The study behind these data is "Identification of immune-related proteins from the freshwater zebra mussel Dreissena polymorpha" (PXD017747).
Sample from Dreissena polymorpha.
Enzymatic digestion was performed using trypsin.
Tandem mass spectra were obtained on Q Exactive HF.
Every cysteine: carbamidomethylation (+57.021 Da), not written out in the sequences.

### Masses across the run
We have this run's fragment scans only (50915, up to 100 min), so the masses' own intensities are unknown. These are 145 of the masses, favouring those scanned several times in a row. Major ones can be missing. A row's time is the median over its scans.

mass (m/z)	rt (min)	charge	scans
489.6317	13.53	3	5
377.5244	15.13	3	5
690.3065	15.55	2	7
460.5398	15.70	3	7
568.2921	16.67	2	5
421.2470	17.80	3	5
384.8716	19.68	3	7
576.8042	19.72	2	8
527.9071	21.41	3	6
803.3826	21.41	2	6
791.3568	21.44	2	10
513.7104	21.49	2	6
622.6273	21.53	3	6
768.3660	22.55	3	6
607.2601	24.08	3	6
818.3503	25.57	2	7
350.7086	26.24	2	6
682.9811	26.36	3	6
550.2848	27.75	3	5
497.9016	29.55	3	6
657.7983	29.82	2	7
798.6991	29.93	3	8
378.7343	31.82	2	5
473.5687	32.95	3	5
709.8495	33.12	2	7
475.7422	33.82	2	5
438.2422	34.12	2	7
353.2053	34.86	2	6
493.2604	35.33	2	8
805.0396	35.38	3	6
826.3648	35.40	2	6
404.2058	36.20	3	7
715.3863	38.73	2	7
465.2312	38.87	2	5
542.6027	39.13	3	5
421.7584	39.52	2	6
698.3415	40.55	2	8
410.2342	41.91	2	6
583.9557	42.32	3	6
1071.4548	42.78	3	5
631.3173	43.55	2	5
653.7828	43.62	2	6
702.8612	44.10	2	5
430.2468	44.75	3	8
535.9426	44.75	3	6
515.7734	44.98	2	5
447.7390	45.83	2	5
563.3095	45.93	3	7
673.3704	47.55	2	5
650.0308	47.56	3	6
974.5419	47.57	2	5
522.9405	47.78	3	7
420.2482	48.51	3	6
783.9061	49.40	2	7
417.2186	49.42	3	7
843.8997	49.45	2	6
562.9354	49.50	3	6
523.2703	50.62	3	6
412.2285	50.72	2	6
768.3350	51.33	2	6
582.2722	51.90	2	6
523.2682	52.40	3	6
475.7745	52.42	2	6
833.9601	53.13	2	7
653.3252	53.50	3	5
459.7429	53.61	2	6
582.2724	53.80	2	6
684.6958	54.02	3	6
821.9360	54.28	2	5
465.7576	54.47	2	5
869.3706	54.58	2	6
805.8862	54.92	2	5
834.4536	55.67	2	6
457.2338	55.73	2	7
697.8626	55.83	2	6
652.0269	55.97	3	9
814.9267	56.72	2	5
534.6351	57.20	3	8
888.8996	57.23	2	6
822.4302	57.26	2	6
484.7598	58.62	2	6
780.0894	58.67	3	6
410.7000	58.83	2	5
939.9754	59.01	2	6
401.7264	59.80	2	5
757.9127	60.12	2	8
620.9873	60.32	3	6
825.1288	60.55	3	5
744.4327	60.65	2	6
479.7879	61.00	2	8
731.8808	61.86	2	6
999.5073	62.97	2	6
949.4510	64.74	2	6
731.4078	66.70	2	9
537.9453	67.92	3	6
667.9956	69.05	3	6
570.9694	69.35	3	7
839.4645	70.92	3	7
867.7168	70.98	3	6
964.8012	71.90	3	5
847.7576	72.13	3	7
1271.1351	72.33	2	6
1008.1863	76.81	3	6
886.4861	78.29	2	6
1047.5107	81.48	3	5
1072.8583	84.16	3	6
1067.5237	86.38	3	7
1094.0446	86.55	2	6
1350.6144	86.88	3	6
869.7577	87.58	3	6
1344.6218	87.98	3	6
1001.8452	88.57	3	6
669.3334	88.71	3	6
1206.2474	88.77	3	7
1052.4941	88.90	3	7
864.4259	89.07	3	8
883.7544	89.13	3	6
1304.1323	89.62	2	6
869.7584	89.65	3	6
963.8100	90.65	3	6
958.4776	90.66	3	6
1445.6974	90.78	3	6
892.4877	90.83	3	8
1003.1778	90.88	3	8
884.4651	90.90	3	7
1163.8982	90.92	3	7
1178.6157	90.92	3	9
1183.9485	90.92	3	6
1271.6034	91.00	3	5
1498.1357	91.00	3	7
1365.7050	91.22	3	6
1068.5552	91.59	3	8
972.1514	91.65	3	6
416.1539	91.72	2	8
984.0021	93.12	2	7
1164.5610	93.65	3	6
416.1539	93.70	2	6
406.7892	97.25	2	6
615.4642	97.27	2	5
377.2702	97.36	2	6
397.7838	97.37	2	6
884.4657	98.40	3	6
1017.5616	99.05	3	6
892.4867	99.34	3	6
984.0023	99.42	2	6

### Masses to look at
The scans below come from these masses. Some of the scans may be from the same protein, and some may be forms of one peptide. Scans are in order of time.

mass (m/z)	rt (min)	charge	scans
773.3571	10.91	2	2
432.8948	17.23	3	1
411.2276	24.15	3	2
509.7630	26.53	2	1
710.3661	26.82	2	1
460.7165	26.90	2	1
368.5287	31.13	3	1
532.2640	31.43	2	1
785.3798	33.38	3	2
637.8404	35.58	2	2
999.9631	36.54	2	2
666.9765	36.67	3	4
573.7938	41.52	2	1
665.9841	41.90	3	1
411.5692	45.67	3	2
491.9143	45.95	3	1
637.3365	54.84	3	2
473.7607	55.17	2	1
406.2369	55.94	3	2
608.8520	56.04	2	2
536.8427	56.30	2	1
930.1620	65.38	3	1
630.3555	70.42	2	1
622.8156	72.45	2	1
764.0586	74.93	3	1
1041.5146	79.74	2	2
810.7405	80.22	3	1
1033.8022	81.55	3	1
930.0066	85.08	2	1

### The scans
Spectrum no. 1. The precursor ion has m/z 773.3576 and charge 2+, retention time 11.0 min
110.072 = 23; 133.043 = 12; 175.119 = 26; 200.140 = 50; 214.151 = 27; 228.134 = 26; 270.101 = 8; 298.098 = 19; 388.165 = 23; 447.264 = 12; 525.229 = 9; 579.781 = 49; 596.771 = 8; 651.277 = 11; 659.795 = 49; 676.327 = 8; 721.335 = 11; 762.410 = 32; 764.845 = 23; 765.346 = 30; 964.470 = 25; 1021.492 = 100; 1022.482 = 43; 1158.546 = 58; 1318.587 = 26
Assignments:
  110.07 Imm-H
  133.04 Imm-C(cam)
  175.12 y1+
  200.14 a2+
  228.13 b2+
  270.10 int(CH-CO)
  298.10 int(CH)
  388.17 b3+
  447.26 y4+
  525.23 b4+
  579.78 y11++
  651.28 b6-H2O+
  659.80 y12++
  762.41 y7+
  764.85 precursor-NH3++
  765.35 precursor-NH3++ isotope
  964.47 y9+
  1021.49 y10+
  1158.55 y11+
  1318.59 y12+
Peptide: NICHGSDSVESGKR [0.99]
Protein: Nucleoside diphosphate kinase (DPMN_116739, A0A9D4KPC5)

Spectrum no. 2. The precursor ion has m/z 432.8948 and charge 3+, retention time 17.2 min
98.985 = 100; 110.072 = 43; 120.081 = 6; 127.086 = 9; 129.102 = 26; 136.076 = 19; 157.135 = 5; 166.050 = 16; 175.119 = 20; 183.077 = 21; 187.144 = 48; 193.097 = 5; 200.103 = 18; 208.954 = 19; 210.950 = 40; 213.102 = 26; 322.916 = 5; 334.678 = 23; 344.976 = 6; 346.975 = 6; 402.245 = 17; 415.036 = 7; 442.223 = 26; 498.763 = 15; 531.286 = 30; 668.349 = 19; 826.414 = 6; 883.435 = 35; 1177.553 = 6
Assignments:
  110.07 Imm-H
  175.12 y1+
  183.08 b2-NH3+
  200.10 b2+
  334.68 y5++
  402.25 y3+
  442.22 y8++
  498.76 y9++
  531.29 y4+
  668.35 y5+
  826.41 y7+
  883.44 y8+
Peptide: AQTLGSAHEVQR [0.99]
Protein: SH3 domain-containing protein (DPMN_194384, A0A9D3XYY4)

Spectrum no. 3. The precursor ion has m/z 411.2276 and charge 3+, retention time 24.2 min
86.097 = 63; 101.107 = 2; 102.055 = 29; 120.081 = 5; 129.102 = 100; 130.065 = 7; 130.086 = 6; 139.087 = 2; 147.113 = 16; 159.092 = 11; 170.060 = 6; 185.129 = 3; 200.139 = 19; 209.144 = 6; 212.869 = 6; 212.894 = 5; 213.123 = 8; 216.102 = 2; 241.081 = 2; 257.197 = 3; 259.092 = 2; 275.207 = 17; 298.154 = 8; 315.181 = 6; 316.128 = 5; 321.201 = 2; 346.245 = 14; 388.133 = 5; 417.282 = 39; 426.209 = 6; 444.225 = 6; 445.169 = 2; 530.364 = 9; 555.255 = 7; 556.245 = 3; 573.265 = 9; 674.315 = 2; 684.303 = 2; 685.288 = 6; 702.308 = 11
Assignments:
  86.10 Imm-L/I
  101.11 a1+
  102.06 Imm-E
  129.10 y1-H2O+
  130.09 y1-NH3+
  147.11 y1+
  159.09 Imm-W
  185.13 int(LA)
  200.14 int(AK)
  209.14 y4++
  241.08 int(EE-H2O)
  257.20 y2-H2O+
  259.09 int(EE)
  275.21 y2+
  298.15 b2-NH3+
  315.18 b2+
  316.13 int(WE)
  321.20 y6-H2O++
  346.25 y3+
  388.13 int(EEE)
  417.28 y4+
  426.21 b3-H2O+
  444.23 b3+
  445.17 int(WEE)
  530.36 y5+
  555.26 b4-H2O+
  556.25 b4-NH3+
  573.27 b4+
  674.32 a5+
  684.30 b5-H2O+
  685.29 b5-NH3+
  702.31 b5+
Peptide: KWEEELAAKK [0.99]
Protein: Arginine kinase (DPMN_045310, A0A9D4I1A3)

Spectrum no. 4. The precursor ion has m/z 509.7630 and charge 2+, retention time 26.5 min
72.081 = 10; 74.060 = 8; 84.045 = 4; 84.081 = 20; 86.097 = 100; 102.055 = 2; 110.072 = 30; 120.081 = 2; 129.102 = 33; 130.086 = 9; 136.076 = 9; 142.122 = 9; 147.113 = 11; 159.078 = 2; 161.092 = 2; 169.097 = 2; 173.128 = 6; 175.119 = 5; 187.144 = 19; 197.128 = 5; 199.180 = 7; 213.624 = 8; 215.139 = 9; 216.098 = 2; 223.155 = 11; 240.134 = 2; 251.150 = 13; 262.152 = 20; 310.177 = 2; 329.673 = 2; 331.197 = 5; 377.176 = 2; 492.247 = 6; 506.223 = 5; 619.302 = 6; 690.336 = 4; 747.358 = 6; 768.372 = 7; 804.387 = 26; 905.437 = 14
Assignments:
  84.05 Imm-E-H2O
  84.08 Imm-K-NH3
  86.10 Imm-L/I
  102.06 Imm-E
  110.07 Imm-H
  129.10 y1-H2O+
  130.09 y1-NH3+
  136.08 Imm-Y
  147.11 y1+
  223.16 a2+
  251.15 b2+
  310.18 y2+
  768.37 y6+
Peptide: HLLEESYK [0.65]; anything else [0.35]
Protein: SH3 domain-containing protein (DPMN_194384, A0A9D3XYY4), if the peptide is right

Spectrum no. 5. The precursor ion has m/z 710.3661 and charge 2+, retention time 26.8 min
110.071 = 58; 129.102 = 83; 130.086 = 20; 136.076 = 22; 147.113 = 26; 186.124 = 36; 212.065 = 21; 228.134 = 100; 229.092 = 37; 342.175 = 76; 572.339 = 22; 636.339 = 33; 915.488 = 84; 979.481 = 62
Assignments:
  129.10 y1-H2O+
  130.09 y1-NH3+
  147.11 y1+
  228.13 b2+
  229.09 int(NN)
  342.18 b3+
  572.34 y6-CH4SO+
  636.34 y6+
  915.49 y9-CH4SO+
  979.48 y9+
Peptide: INNVSQQGTAM(+15.99)IK [0.90]
Protein: SH3 domain-containing protein (DPMN_194384, A0A9D3XYY4)

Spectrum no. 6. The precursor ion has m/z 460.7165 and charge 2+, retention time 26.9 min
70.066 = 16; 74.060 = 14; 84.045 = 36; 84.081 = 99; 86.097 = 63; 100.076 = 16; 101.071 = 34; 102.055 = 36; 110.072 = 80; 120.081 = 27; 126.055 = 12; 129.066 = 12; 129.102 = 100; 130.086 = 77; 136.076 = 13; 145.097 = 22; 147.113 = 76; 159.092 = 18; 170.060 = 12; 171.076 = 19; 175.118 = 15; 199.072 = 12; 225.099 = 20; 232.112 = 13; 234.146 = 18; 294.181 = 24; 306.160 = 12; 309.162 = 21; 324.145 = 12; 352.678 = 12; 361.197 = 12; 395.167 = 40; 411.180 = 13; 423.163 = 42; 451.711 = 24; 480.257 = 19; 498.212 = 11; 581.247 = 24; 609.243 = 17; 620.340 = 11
Assignments:
  84.05 Imm-E-H2O
  84.08 Imm-K-NH3
  102.06 a1+
  110.07 Imm-H
  120.08 Imm-F
  129.10 y1-H2O+
  130.09 y1-NH3+
  147.11 y1+
  159.09 Imm-W
  199.07 b2-H2O+
  225.10 int(SH)
  294.18 y2+
  309.16 y4++
  324.15 int(HW)
  352.68 y5++
  423.16 b4-H2O+
  451.71 precursor-H2O++
  480.26 y3+
  609.24 b5-H2O+
Peptide: ESSHWFK [0.99]
Protein: Nucleoside diphosphate kinase (DPMN_116739, A0A9D4KPC5)

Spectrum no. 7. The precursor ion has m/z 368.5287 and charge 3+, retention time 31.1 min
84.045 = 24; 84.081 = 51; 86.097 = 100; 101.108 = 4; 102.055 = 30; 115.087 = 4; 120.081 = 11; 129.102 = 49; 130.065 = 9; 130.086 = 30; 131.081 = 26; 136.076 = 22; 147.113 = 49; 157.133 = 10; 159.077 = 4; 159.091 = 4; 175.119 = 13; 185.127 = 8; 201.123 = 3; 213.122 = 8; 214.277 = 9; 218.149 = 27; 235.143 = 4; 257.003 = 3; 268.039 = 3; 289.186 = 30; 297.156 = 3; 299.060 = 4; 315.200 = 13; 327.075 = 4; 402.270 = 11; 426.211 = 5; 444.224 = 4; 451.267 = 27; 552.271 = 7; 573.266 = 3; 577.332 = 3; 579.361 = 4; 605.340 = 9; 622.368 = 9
Against scan 3, this peptide measures about 128.10 Da lighter. Shared peaks include scan 3's b3+, b4+ and y1+. Shifted by that mass: scan 3's y3+ to 218.15 (y2+ here), y4+ to 289.19 (y3+ here), y5+ to 402.27 (y4+ here).
Assignments:
  84.05 Imm-E-H2O
  84.08 Imm-K-NH3
  86.10 Imm-L/I
  101.11 a1+
  102.06 Imm-E
  129.10 y1-H2O+
  130.09 y1-NH3+
  147.11 y1+
  157.13 int(LA-CO)
  159.09 Imm-W
  185.13 int(LA)
  201.12 y2-NH3+
  218.15 y2+
  289.19 y3+
  402.27 y4+
  426.21 b3-H2O+
  444.22 b3+
  573.27 b4+
Peptide: KWEEELAAK [0.99]
Protein: Arginine kinase (DPMN_045310, A0A9D4I1A3)

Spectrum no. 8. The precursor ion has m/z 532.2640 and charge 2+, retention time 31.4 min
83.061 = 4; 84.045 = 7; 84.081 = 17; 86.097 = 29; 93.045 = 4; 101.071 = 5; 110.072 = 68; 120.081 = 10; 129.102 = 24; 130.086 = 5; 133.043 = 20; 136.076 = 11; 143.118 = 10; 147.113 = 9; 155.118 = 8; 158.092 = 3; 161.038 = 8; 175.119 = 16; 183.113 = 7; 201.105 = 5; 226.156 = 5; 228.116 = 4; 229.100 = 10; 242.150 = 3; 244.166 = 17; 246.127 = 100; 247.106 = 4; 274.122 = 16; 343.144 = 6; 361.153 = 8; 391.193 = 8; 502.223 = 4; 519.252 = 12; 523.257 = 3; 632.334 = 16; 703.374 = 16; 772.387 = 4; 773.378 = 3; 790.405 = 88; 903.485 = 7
Assignments:
  84.05 Imm-E-H2O
  86.10 Imm-L/I
  101.07 Imm-Q
  133.04 a1+
  158.09 y1-NH3+
  175.12 y1+
  242.15 int(LQ)
  246.13 a2+
  274.12 b2+
  343.14 b3-H2O+
  361.15 b3+
  391.19 y3+
  502.22 y4-NH3+
  519.25 y4+
  523.26 precursor-H2O++
  632.33 y5+
  703.37 y6+
  772.39 y7-H2O+
  773.38 y7-NH3+
  790.41 y7+
  903.49 y8+
Peptide: CLSALQSER [0.99]
Protein: 6-phosphogluconate dehydrogenase, decarboxylating (DPMN_119591, A0A9D4GMA0)

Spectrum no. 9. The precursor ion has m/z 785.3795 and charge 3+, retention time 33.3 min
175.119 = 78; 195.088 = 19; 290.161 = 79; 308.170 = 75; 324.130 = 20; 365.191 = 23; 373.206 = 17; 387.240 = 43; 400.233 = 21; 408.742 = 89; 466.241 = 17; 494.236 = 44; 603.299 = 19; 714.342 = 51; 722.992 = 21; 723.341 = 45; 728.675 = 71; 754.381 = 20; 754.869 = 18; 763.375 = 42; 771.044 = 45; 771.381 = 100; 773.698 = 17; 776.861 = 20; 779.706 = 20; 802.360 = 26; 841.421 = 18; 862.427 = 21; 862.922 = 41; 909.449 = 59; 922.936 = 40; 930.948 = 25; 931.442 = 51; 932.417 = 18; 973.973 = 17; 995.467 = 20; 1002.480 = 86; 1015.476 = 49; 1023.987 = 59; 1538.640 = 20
Assignments:
  175.12 y1+
  195.09 int(HG)
  290.16 b3-H2O+
  308.17 b3+
  324.13 int(HGE)
  365.19 b4+
  400.23 y6-NH3++
  408.74 y6++
  466.24 a5+
  494.24 b5+
  728.68 y19+++
  754.38 y13++
  779.71 precursor-NH3+++
  862.43 y15++
  862.92 y15++ isotope
  930.95 y16++
  931.44 y16++ isotope
  995.47 y17++
  1015.48 y18-NH3++
  1023.99 y18++
  1538.64 b15+
Peptide: GIHGEHSESEGGVFDLSNK(+43.01)RR [0.40]; anything else [0.60]
Protein: Arginine kinase (DPMN_045310, A0A9D4I1A3), if the peptide is right

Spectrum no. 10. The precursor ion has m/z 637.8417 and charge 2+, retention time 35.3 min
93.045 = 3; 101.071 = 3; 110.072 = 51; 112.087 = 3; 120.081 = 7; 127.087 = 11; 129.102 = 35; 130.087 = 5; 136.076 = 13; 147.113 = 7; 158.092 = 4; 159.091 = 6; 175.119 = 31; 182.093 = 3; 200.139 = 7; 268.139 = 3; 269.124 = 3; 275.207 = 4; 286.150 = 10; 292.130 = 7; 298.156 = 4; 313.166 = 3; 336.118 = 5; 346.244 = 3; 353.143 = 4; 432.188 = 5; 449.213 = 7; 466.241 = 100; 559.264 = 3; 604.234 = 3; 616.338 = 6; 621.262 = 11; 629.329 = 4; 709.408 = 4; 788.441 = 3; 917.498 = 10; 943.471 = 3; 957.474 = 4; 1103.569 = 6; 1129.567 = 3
Assignments: -
Peptide: no confident match

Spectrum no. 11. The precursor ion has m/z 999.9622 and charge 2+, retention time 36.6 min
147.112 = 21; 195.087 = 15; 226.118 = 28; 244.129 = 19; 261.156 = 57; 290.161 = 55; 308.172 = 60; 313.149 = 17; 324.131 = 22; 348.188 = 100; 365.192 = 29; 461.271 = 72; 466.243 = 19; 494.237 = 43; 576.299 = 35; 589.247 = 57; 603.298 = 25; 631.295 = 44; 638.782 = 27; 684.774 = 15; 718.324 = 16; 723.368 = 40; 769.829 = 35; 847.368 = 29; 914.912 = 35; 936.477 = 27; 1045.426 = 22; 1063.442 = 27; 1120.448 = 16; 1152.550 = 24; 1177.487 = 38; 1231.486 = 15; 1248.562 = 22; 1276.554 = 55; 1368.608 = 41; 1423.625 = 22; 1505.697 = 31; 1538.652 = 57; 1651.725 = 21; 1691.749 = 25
Assignments:
  147.11 y1+
  195.09 int(HG)
  244.13 y2-NH3+
  261.16 y2+
  290.16 b3-H2O+
  308.17 b3+
  324.13 int(HGE)
  348.19 y3+
  365.19 b4+
  461.27 y4+
  466.24 a5+
  494.24 b5+
  576.30 y5+
  589.25 b12++
  603.30 a6+
  631.30 b6+
  638.78 b13++
  718.32 b7+
  723.37 y6+
  769.83 b15++
  847.37 b8+
  914.91 y17++
  936.48 y9+
  1045.43 b10-H2O+
  1063.44 b10+
  1152.55 y11+
  1177.49 b12+
  1248.56 a13+
  1276.55 b13+
  1423.63 b14+
  1505.70 y14+
  1538.65 b15+
  1651.73 b16+
  1691.75 y16+
Peptide: GIHGEHSESEGGVFDLSNK [0.99]
Protein: Arginine kinase (DPMN_045310, A0A9D4I1A3)

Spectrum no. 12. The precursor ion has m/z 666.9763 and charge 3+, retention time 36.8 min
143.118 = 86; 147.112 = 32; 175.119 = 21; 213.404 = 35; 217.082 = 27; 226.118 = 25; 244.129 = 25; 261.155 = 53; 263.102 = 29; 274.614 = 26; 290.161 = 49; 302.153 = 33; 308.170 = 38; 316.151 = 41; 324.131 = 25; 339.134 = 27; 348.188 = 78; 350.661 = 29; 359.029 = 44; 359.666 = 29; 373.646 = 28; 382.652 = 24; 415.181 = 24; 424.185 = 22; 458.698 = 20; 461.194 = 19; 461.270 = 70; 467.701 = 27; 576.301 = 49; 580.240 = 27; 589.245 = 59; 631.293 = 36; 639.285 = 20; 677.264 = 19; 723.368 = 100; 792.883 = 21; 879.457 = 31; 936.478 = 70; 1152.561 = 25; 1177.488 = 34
Same neutral mass as scan 11, at another charge and at about the same time. Shared peaks include that scan's y1+, y2+, y3+, y4+, y5+, y6+, y9+ and y11+.
Assignments:
  143.12 a2+
  147.11 y1+
  217.08 int(SE)
  244.13 y2-NH3+
  261.16 y2+
  263.10 int(FD)
  290.16 b3-H2O+
  308.17 b3+
  316.15 b6++
  324.13 int(HGE)
  348.19 y3+
  350.66 b7-H2O++
  359.67 b7++
  415.18 b8-H2O++
  424.19 b8++
  458.70 b9-H2O++
  461.27 y4+
  467.70 b9++
  576.30 y5+
  580.24 b12-H2O++
  589.25 b12++
  631.29 b6+
  723.37 y6+
  879.46 y8+
  936.48 y9+
  1152.56 y11+
  1177.49 b12+
Peptide: GIHGEHSESEGGVFDLSNK [0.99]
Protein: Arginine kinase (DPMN_045310, A0A9D4I1A3)

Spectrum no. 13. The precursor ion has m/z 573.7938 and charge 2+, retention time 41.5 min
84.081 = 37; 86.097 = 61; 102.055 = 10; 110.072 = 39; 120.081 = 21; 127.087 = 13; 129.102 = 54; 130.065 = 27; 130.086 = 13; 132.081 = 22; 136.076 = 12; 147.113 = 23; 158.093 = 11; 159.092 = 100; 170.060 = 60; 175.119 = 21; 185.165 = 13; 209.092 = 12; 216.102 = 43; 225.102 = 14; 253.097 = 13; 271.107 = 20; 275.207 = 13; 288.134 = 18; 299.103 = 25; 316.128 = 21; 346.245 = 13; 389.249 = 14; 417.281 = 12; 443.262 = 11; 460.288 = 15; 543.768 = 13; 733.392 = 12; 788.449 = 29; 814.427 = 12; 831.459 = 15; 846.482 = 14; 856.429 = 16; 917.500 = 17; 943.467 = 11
Assignments:
  84.08 Imm-K-NH3
  86.10 Imm-L/I
  102.06 Imm-E
  129.10 y1-H2O+
  130.09 y1-NH3+
  147.11 y1+
  159.09 Imm-W
  288.13 a2+
  316.13 b2+
  389.25 y3+
  443.26 y4-NH3+
  460.29 y4+
  814.43 y7-NH3+
  831.46 y7+
  943.47 y8-NH3+
Peptide: WEEELAAK(+43.01)K [0.30]; anything else [0.70]
Protein: Arginine kinase (DPMN_045310, A0A9D4I1A3), if the peptide is right

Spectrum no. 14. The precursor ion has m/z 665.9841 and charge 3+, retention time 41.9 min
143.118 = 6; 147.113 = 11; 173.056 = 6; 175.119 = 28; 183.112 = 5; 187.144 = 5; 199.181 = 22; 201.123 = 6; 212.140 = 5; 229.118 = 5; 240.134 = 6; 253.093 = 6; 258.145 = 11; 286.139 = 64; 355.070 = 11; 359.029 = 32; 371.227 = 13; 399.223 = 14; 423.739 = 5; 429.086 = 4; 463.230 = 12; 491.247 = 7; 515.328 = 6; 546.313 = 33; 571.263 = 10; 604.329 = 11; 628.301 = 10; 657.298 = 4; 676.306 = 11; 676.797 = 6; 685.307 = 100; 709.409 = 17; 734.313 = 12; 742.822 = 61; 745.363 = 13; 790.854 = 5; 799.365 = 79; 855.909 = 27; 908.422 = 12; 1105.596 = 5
Assignments:
  173.06 b2+
  175.12 y1+
  201.12 int(DI-CO)
  229.12 int(DI)
  258.15 a3+
  286.14 b3+
  371.23 a4+
  399.22 b4+
  463.23 y7++
  546.31 y4+
  571.26 y9++
  676.31 y12-H2O++
  676.80 y12-NH3++
  685.31 y12++
  734.31 y13-NH3++
  742.82 y13++
  745.36 y6-NH3+
  790.85 y14-NH3++
  799.37 y14++
  855.91 y15++
  908.42 y7-NH3+
Peptide: GDIIIDGGNSEYTDTNRR [0.99]
Protein: 6-phosphogluconate dehydrogenase, decarboxylating (DPMN_119591, A0A9D4GMA0)

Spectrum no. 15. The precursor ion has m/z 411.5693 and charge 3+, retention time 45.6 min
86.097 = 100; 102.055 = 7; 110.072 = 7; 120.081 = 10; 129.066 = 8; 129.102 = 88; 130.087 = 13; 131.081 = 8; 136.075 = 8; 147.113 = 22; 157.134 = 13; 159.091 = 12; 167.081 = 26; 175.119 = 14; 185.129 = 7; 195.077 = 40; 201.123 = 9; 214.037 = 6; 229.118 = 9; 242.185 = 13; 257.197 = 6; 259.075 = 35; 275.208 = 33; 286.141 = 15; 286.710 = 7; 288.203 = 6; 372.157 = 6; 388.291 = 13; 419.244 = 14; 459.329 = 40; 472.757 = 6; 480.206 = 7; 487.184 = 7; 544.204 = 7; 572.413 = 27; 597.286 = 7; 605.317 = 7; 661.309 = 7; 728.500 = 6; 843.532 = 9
Assignments:
  86.10 Imm-L/I
  102.06 a1+
  129.10 y1-H2O+
  130.09 y1-NH3+
  147.11 y1+
  157.13 int(LA-CO)
  185.13 int(LA)
  201.12 int(LD-CO)
  229.12 int(LD)
  242.19 int(IK)
  257.20 y2-H2O+
  259.08 b2-H2O+
  275.21 y2+
  286.14 int(LDG)
  286.71 y5++
  372.16 b3-H2O+
  388.29 y3+
  459.33 y4+
  487.18 b4-H2O+
  544.20 b5-H2O+
  572.41 y5+
  597.29 b6-CH4SO+
  728.50 y7+
  843.53 y8+
Peptide: EM(+15.99)LDGVLAIKK [0.99]
Protein: Arginine kinase (DPMN_045310, A0A9D4I1A3)

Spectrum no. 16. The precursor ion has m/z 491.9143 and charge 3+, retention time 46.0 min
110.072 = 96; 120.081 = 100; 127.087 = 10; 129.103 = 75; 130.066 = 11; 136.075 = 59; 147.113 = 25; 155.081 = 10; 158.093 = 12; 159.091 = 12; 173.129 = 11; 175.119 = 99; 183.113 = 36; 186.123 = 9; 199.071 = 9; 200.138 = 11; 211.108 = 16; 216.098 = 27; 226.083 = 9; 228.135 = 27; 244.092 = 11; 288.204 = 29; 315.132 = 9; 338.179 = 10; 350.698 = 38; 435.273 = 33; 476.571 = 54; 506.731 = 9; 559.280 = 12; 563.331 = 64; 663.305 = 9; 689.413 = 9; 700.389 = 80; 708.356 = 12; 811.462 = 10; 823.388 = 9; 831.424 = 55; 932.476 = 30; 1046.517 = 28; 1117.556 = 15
Assignments:
  110.07 Imm-H
  120.08 Imm-F
  158.09 y1-NH3+
  175.12 y1+
  200.14 a2+
  211.11 b2-NH3+
  216.10 int(NT)
  226.08 int(NE-H2O)
  228.14 b2+
  244.09 int(NE)
  288.20 y2+
  315.13 int(NEA)
  350.70 y5++
  435.27 y3+
  559.28 y9++
  563.33 y4+
  700.39 y5+
  831.42 y6+
  932.48 y7+
  1046.52 y8+
  1117.56 y9+
Peptide: LNEANTMHQFLR [0.99]
Protein: SH3 domain-containing protein (DPMN_194384, A0A9D3XYY4)

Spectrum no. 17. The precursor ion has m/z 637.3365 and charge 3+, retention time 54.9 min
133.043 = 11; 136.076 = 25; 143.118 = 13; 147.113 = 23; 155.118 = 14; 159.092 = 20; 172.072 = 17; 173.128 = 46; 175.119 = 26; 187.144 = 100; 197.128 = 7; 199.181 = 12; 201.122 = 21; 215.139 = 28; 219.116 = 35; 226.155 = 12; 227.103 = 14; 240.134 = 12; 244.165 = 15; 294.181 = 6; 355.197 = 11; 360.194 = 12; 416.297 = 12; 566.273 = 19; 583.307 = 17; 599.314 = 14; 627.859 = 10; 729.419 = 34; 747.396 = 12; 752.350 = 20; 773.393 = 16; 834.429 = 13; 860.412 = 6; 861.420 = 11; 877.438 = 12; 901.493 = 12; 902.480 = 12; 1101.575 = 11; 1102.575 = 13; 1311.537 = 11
Assignments: -
Peptide: unknown

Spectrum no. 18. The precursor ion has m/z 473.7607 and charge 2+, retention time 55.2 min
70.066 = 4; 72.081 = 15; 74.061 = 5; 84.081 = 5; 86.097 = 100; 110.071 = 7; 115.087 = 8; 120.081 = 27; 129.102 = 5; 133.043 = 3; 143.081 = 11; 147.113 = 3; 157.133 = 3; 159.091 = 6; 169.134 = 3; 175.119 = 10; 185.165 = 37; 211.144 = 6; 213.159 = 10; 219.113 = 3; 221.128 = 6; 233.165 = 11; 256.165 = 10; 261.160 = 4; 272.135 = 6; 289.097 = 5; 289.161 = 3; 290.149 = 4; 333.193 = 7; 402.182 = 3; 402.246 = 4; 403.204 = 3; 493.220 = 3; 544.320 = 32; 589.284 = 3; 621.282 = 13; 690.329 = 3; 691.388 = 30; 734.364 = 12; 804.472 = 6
Assignments:
  72.08 Imm-V
  84.08 Imm-K-NH3
  86.10 Imm-L/I
  129.10 y1-H2O+
  133.04 Imm-C(cam)
  147.11 y1+
  159.09 Imm-W
  185.17 a2+
  213.16 b2+
  289.10 int(GAC)
  333.19 y2+
  402.18 int(IGAC)
  493.22 y3+
  621.28 y5+
  734.36 y6+
Peptide: LVIGACWK [0.98]
Protein: Cadherin domain-containing protein (DPMN_047793, A0A9D4D9H9)

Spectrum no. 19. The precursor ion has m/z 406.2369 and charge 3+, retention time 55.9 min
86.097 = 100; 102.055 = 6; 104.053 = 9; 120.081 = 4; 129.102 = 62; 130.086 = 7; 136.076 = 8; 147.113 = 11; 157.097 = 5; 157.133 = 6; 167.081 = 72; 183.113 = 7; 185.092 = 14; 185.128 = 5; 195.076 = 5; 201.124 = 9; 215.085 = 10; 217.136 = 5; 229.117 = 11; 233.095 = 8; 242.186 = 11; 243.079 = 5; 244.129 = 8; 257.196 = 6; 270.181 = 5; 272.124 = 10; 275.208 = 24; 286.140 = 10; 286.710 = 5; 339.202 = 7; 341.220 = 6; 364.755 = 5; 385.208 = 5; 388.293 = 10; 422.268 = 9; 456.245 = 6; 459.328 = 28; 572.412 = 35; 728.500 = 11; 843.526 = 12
Against scan 15, this peptide measures about 16.00 Da lighter. Shared peaks include that scan's y1+, y2+, y3+, y4+, y5+, y5++, y7+ and y8+.
Assignments:
  86.10 Imm-L/I
  102.06 a1+
  104.05 Imm-M
  129.10 y1-H2O+
  130.09 y1-NH3+
  147.11 y1+
  157.10 int(GV)
  157.13 int(LA-CO)
  185.13 int(LA)
  201.12 int(LD-CO)
  229.12 int(LD)
  233.10 a2+
  242.19 int(IK)
  243.08 b2-H2O+
  257.20 y2-H2O+
  270.18 int(GVL)
  272.12 int(DGV)
  275.21 y2+
  286.14 int(LDG)
  286.71 y5++
  341.22 int(GVLA)
  364.76 y7++
  385.21 int(LDGV)
  388.29 y3+
  422.27 y8++
  459.33 y4+
  572.41 y5+
  728.50 y7+
  843.53 y8+
Peptide: EMLDGVLAIKK [0.99]
Protein: Arginine kinase (DPMN_045310, A0A9D4I1A3)

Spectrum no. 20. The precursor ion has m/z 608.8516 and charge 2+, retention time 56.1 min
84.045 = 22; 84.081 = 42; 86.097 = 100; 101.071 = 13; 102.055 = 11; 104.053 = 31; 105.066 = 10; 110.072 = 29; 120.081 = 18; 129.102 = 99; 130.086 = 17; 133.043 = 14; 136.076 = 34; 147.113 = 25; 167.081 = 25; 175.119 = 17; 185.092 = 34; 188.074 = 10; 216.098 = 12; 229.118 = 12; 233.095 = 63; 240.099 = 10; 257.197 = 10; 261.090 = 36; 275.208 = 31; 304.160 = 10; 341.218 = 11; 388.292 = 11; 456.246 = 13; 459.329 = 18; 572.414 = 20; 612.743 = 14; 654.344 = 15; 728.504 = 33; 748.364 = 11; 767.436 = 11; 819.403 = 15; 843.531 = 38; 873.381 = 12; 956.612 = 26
The same neutral mass as scan 19, at another charge and at about the same time. Shared peaks include scan 19's y1+, y2+, y3+, y4+, y5+, y7+ and y8+.
Assignments:
  84.05 Imm-E-H2O
  84.08 Imm-K-NH3
  86.10 Imm-L/I
  102.06 a1+
  104.05 Imm-M
  129.10 y1-H2O+
  130.09 y1-NH3+
  147.11 y1+
  229.12 int(LD)
  233.10 a2+
  257.20 y2-H2O+
  261.09 b2+
  275.21 y2+
  341.22 int(GVLA)
  388.29 y3+
  459.33 y4+
  572.41 y5+
  728.50 y7+
  843.53 y8+
  956.61 y9+
Peptide: EMLDGVLAIKK [0.99]
Protein: Arginine kinase (DPMN_045310, A0A9D4I1A3)

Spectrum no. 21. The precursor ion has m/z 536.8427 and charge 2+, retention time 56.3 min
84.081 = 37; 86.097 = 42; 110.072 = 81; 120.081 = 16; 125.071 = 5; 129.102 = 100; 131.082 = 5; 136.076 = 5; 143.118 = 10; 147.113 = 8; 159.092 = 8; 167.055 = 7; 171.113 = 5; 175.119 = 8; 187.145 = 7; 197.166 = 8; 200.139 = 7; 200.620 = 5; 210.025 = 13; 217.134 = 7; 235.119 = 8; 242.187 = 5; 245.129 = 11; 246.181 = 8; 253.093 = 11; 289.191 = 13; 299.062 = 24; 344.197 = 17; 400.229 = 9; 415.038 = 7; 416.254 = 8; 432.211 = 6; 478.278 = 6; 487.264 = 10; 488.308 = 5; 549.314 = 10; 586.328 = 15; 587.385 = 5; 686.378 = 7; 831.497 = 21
Assignments:
  84.08 Imm-K-NH3
  86.10 Imm-L/I
  120.08 Imm-F
  129.10 y1-H2O+
  147.11 y1+
  242.19 b2+
  246.18 y2+
  344.20 int(PFV)
  416.25 y7++
  488.31 y4+
  586.33 int(PFVIE)
  831.50 y7+
Peptide: KIPFVIEVK [0.99]
Protein: Cadherin domain-containing protein (DPMN_047793, A0A9D4D9H9)

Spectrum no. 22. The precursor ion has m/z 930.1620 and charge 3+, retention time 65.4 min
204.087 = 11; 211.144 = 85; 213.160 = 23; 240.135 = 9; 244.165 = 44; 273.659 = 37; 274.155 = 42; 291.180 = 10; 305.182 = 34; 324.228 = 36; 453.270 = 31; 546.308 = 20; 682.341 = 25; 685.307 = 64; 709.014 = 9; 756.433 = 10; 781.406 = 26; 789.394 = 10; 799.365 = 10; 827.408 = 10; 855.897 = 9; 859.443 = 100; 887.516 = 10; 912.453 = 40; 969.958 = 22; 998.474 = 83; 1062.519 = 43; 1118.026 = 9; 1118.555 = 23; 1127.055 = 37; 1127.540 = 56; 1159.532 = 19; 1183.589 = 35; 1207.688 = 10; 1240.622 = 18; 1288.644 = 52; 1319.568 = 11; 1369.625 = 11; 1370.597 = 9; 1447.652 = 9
Compared with scan 14, the neutral mass is about 792.53 Da heavier. The peaks in common include scan 14's y4+, y12++, y14++ and y15++.
Assignments:
  211.14 int(PL)
  213.16 b2+
  273.66 y4++
  324.23 int(PLL)
  453.27 int(PLLE)
  546.31 y4+
  685.31 y12++
  799.37 y14++
  855.90 y15++
  912.45 y16++
  969.96 y17++
  998.47 y18++
  1062.52 y19++
  1118.03 y20-H2O++
  1127.06 y20++
  1183.59 y21++
  1288.64 y23++
  1369.63 y12+
Peptide: LVPLLEKGDIIIDGGNSEYTDTNRR [0.90]
Protein: 6-phosphogluconate dehydrogenase, decarboxylating (DPMN_119591, A0A9D4GMA0)

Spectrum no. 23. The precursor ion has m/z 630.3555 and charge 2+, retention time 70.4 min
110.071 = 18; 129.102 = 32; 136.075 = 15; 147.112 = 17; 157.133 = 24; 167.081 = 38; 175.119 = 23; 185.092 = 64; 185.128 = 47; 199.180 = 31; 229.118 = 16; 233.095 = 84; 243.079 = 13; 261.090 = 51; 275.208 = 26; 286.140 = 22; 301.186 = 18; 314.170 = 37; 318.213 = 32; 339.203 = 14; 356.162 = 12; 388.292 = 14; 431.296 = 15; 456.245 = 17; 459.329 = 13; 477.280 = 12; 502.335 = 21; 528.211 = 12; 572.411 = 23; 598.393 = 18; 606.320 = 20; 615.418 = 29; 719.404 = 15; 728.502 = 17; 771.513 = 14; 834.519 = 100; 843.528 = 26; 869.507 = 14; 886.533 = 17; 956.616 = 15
Against scan 19, this peptide measures about 43.01 Da heavier. Shared peaks include that scan's y1+. Moved by the same mass: that scan's y2+ to 318.21, y3+ to 431.30, y4+ to 502.34, y5+ to 615.42, y7+ to 771.51.
Assignments:
  129.10 y1-H2O+
  147.11 y1+
  233.10 a2+
  243.08 b2-H2O+
  261.09 b2+
  286.14 int(LDG)
  301.19 y2-NH3+
  318.21 y2+
  356.16 b3-H2O+
  431.30 y3+
  502.34 y4+
  528.21 b5-H2O+
  598.39 y5-NH3+
  615.42 y5+
  771.51 y7+
  869.51 y8-NH3+
  886.53 y8+
Peptide: EMLDGVLAIK(+43.01)K [0.90]
Protein: Arginine kinase (DPMN_045310, A0A9D4I1A3)

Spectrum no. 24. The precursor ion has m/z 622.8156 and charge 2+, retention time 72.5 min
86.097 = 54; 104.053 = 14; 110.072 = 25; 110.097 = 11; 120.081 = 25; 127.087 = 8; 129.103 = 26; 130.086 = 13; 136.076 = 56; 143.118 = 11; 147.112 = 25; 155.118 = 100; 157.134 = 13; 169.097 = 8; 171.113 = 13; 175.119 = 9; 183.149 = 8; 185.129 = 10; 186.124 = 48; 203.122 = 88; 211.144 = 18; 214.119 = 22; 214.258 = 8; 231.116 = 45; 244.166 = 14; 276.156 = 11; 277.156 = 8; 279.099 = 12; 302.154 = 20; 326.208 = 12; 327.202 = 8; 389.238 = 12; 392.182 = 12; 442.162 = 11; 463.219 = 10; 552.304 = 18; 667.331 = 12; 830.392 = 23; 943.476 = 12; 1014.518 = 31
Assignments:
  86.10 Imm-L/I
  104.05 Imm-M
  129.10 y1-H2O+
  130.09 y1-NH3+
  136.08 Imm-Y
  147.11 y1+
  157.13 int(AL-CO)
  185.13 int(AL)
  203.12 a2+
  231.12 b2+
  276.16 y2+
  277.16 int(LY)
  279.10 int(YD)
  302.15 b3+
  389.24 y3+
  392.18 int(LYD)
  442.16 int(YDY)
  463.22 int(ALYD)
  552.30 y4+
  667.33 y5+
  830.39 y6+
  943.48 y7+
  1014.52 y8+
Peptide: VMALYDYLEK [0.99]
Protein: SH3 domain-containing protein (DPMN_194384, A0A9D3XYY4)

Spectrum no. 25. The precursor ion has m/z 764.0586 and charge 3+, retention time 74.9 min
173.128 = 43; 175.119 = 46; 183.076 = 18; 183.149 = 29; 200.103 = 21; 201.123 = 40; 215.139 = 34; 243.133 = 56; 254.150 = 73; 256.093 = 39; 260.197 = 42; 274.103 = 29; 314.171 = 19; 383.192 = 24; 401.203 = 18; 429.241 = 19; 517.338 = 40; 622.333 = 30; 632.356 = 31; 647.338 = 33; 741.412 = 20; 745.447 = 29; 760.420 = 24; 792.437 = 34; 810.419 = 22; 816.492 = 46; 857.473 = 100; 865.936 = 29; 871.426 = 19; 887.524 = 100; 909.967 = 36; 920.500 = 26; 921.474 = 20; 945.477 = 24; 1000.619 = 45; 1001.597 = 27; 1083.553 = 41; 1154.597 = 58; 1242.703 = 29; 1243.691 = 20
Assignments:
  173.13 int(SL-CO)
  200.10 int(AQ)
  201.12 int(SL)
  215.14 int(LE-CO)
  243.13 int(LE)
  254.15 b3-H2O+
  260.20 y2+
  314.17 int(LEA)
  383.19 b4-H2O+
  401.20 b4+
  517.34 y4+
  632.36 y5+
  745.45 y6+
  810.42 y14++
  816.49 y7+
  865.94 y15-NH3++
  887.52 y8+
  909.97 y16++
  945.48 y17++
  1000.62 y9+
  1242.70 y11+
Peptide: ASLEAAQDDFNQLAALDKEIK [0.99]
Protein: SH3 domain-containing protein (DPMN_194384, A0A9D3XYY4)

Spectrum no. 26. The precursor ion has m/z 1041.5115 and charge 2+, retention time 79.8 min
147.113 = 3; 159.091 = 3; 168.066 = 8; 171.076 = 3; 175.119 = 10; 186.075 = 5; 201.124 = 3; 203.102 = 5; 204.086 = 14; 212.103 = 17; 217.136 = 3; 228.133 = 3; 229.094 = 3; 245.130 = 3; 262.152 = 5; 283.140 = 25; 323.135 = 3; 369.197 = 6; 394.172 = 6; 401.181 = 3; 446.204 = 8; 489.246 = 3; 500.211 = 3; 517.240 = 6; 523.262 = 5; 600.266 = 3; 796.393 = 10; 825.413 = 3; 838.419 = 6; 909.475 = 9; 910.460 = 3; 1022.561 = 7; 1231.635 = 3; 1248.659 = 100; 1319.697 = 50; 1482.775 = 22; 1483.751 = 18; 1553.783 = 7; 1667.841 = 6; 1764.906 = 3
Assignments:
  171.08 b2-H2O+
  175.12 y1+
  201.12 int(IS)
  212.10 int(PN)
  262.15 y2+
  283.14 int(PNA)
  446.20 int(PNAY)
  517.24 int(PNAYA)
  523.26 y4+
  600.27 b6+
  796.39 y7+
  825.41 y15-H2O++
  909.48 y8+
  1022.56 y9+
  1231.64 y11-NH3+
  1248.66 y11+
  1319.70 y12+
  1482.78 y13+
  1553.78 y14+
  1667.84 y15+
  1764.91 y16+
Peptide: TSEPNAYAPEIISSVFNSR [0.99]
Protein: Cadherin domain-containing protein (DPMN_047793, A0A9D4D9H9)

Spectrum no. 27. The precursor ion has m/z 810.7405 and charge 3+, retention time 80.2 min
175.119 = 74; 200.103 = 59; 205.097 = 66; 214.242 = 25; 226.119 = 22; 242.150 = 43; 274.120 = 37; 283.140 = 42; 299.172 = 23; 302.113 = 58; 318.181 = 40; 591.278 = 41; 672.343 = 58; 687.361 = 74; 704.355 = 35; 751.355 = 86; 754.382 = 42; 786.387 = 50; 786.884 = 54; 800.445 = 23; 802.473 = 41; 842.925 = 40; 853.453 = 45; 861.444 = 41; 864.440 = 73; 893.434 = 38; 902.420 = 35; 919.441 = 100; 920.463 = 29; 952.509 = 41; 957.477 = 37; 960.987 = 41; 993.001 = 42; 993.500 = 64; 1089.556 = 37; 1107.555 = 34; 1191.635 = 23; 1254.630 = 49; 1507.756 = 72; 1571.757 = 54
Assignments:
  175.12 y1+
  205.10 b2+
  299.17 int(GIQ)
  318.18 b3+
  687.36 y6-CH4SO+
  751.36 y6+
  754.38 y13-CH4SO++
  786.39 y13++
  786.88 y13++ isotope
  800.45 y7-CH4SO+
  842.93 y14++
  864.44 y7+
  957.48 y16++
  993.00 y17++
  993.50 y17++ isotope
  1089.56 y9-H2O+
  1107.56 y9+
  1254.63 y10+
  1507.76 y13-CH4SO+
  1571.76 y13+
Peptide: FGIQAQTISTEFDKIFQM(+15.99)GPR [0.99]
Protein: Proteasome subunit beta (DPMN_057576, A0A9D4HEI1)

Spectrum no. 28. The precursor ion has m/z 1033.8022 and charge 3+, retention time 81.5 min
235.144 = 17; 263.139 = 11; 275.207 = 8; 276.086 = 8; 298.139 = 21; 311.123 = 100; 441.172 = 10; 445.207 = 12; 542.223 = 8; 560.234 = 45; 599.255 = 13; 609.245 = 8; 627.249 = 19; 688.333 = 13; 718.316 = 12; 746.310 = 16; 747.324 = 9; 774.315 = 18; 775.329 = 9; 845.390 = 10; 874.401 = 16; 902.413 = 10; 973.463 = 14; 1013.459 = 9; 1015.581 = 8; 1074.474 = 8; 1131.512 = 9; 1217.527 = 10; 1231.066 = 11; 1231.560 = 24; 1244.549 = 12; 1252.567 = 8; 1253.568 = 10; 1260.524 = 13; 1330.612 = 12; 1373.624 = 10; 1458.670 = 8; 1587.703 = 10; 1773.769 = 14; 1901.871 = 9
Assignments:
  298.14 int(PAE)
  311.12 y2+
  441.17 b4+
  445.21 int(PAEF)
  560.23 int(PAEFD)
  599.26 a5+
  609.25 b5-H2O+
  627.25 b5+
  746.31 int(PAEFDW)
  774.32 b6+
  902.41 b7+
  1013.46 b8-H2O+
  1217.53 b10+
  1252.57 b20++
  1330.61 b11+
  1458.67 b12+
  1587.70 b13+
  1773.77 b14+
Peptide: ESSHWFKEGEIQEWK(+43.01)PAEFDWVYE [0.35]; anything else [0.65]
Protein: Nucleoside diphosphate kinase (DPMN_116739, A0A9D4KPC5), if the peptide is right

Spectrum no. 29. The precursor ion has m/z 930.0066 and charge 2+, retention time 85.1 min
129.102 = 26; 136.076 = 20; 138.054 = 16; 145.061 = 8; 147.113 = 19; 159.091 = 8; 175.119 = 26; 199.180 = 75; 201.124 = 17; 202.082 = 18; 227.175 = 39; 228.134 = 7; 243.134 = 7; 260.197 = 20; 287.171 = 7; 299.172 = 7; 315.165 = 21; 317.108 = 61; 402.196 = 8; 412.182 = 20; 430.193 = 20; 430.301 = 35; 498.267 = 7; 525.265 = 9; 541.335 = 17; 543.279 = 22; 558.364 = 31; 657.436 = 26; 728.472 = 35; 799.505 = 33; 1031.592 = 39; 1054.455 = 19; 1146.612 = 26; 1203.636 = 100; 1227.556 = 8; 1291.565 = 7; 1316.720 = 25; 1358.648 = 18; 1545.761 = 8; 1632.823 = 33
Assignments:
  129.10 y1-H2O+
  145.06 int(SG)
  147.11 y1+
  199.18 a2+
  201.12 int(LS)
  202.08 int(SGG)
  227.18 b2+
  228.13 int(VQ)
  260.20 y2+
  299.17 int(AVQ)
  315.17 int(LSGG)
  317.11 int(SGGD)
  430.30 y4+
  525.27 b6-H2O+
  541.34 y5-NH3+
  543.28 b6+
  558.36 y5+
  657.44 y6+
  728.47 y7+
  799.51 y8+
  1031.59 y10+
  1146.61 y11+
  1203.64 y12+
  1316.72 y13+
  1632.82 y17+
Peptide: LLSGGDLGDTMAAVQGLLK [0.90]
Protein: SH3 domain-containing protein (DPMN_194384, A0A9D3XYY4)

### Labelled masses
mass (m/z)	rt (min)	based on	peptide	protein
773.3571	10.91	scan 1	NICHGSDSVESGKR	Nucleoside diphosphate kinase (A0A9D4KPC5)
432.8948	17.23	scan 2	AQTLGSAHEVQR	SH3 domain-containing protein (A0A9D3XYY4)
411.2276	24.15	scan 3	KWEEELAAKK	Arginine kinase (A0A9D4I1A3)
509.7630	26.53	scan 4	HLLEESYK (uncertain)	SH3 domain-containing protein (A0A9D3XYY4), if the peptide is right
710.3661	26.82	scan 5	INNVSQQGTAM(+15.99)IK	SH3 domain-containing protein (A0A9D3XYY4)
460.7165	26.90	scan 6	ESSHWFK	Nucleoside diphosphate kinase (A0A9D4KPC5)
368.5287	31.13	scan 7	KWEEELAAK	Arginine kinase (A0A9D4I1A3)
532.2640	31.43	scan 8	CLSALQSER	6-phosphogluconate dehydrogenase, decarboxylating (A0A9D4GMA0)
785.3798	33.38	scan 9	GIHGEHSESEGGVFDLSNK(+43.01)RR (only a guess)	Arginine kinase (A0A9D4I1A3), if the peptide is right
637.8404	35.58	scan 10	unknown	-
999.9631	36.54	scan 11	GIHGEHSESEGGVFDLSNK	Arginine kinase (A0A9D4I1A3)
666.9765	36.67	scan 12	GIHGEHSESEGGVFDLSNK	Arginine kinase (A0A9D4I1A3)
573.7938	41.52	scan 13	WEEELAAK(+43.01)K (only a guess)	Arginine kinase (A0A9D4I1A3), if the peptide is right
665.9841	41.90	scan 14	GDIIIDGGNSEYTDTNRR	6-phosphogluconate dehydrogenase, decarboxylating (A0A9D4GMA0)
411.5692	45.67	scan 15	EM(+15.99)LDGVLAIKK	Arginine kinase (A0A9D4I1A3)
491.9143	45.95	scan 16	LNEANTMHQFLR	SH3 domain-containing protein (A0A9D3XYY4)
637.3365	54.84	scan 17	unknown	-
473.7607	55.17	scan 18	LVIGACWK	Cadherin domain-containing protein (A0A9D4D9H9)
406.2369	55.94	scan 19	EMLDGVLAIKK	Arginine kinase (A0A9D4I1A3)
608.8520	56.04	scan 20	EMLDGVLAIKK	Arginine kinase (A0A9D4I1A3)
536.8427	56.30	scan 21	KIPFVIEVK	Cadherin domain-containing protein (A0A9D4D9H9)
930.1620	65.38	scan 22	LVPLLEKGDIIIDGGNSEYTDTNRR	6-phosphogluconate dehydrogenase, decarboxylating (A0A9D4GMA0)
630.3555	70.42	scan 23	EMLDGVLAIK(+43.01)K	Arginine kinase (A0A9D4I1A3)
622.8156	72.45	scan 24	VMALYDYLEK	SH3 domain-containing protein (A0A9D3XYY4)
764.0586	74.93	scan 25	ASLEAAQDDFNQLAALDKEIK	SH3 domain-containing protein (A0A9D3XYY4)
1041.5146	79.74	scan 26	TSEPNAYAPEIISSVFNSR	Cadherin domain-containing protein (A0A9D4D9H9)
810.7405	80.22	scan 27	FGIQAQTISTEFDKIFQM(+15.99)GPR	Proteasome subunit beta (A0A9D4HEI1)
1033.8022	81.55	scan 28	ESSHWFKEGEIQEWK(+43.01)PAEFDWVYE (only a guess)	Nucleoside diphosphate kinase (A0A9D4KPC5), if the peptide is right
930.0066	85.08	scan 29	LLSGGDLGDTMAAVQGLLK	SH3 domain-containing protein (A0A9D3XYY4)

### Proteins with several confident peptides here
- Scans 1 and 6: 2 peptides of Nucleoside diphosphate kinase (DPMN_116739, A0A9D4KPC5). These scans cover residues 117-137 of its 154 residues. Scan 28 may belong here too.
- Scans 2, 5, 16, 24, 25 and 29: 6 peptides of SH3 domain-containing protein (DPMN_194384, A0A9D3XYY4). These scans cover residues 451-463, 583-592, 781-792, 1411-1422, 1543-1561 and 1789-1809 of its 1925 residues. Scan 4 may belong here too.
- Scans 3, 7, 11, 12, 15, 19, 20 and 23: 4 peptides of Arginine kinase (DPMN_045310, A0A9D4I1A3). These scans cover residues 715-733 and 746-765 of its 765 residues. Scans 9 and 13 may belong here too.
- Scans 8, 14 and 22: 3 peptides of 6-phosphogluconate dehydrogenase, decarboxylating (DPMN_119591, A0A9D4GMA0). These scans cover residues 90-114 and 290-298 of its 484 residues.
- Scans 18, 21 and 26: 3 peptides of Cadherin domain-containing protein (DPMN_047793, A0A9D4D9H9). These scans cover residues 20-38, 85-93 and 513-520 of its 581 residues.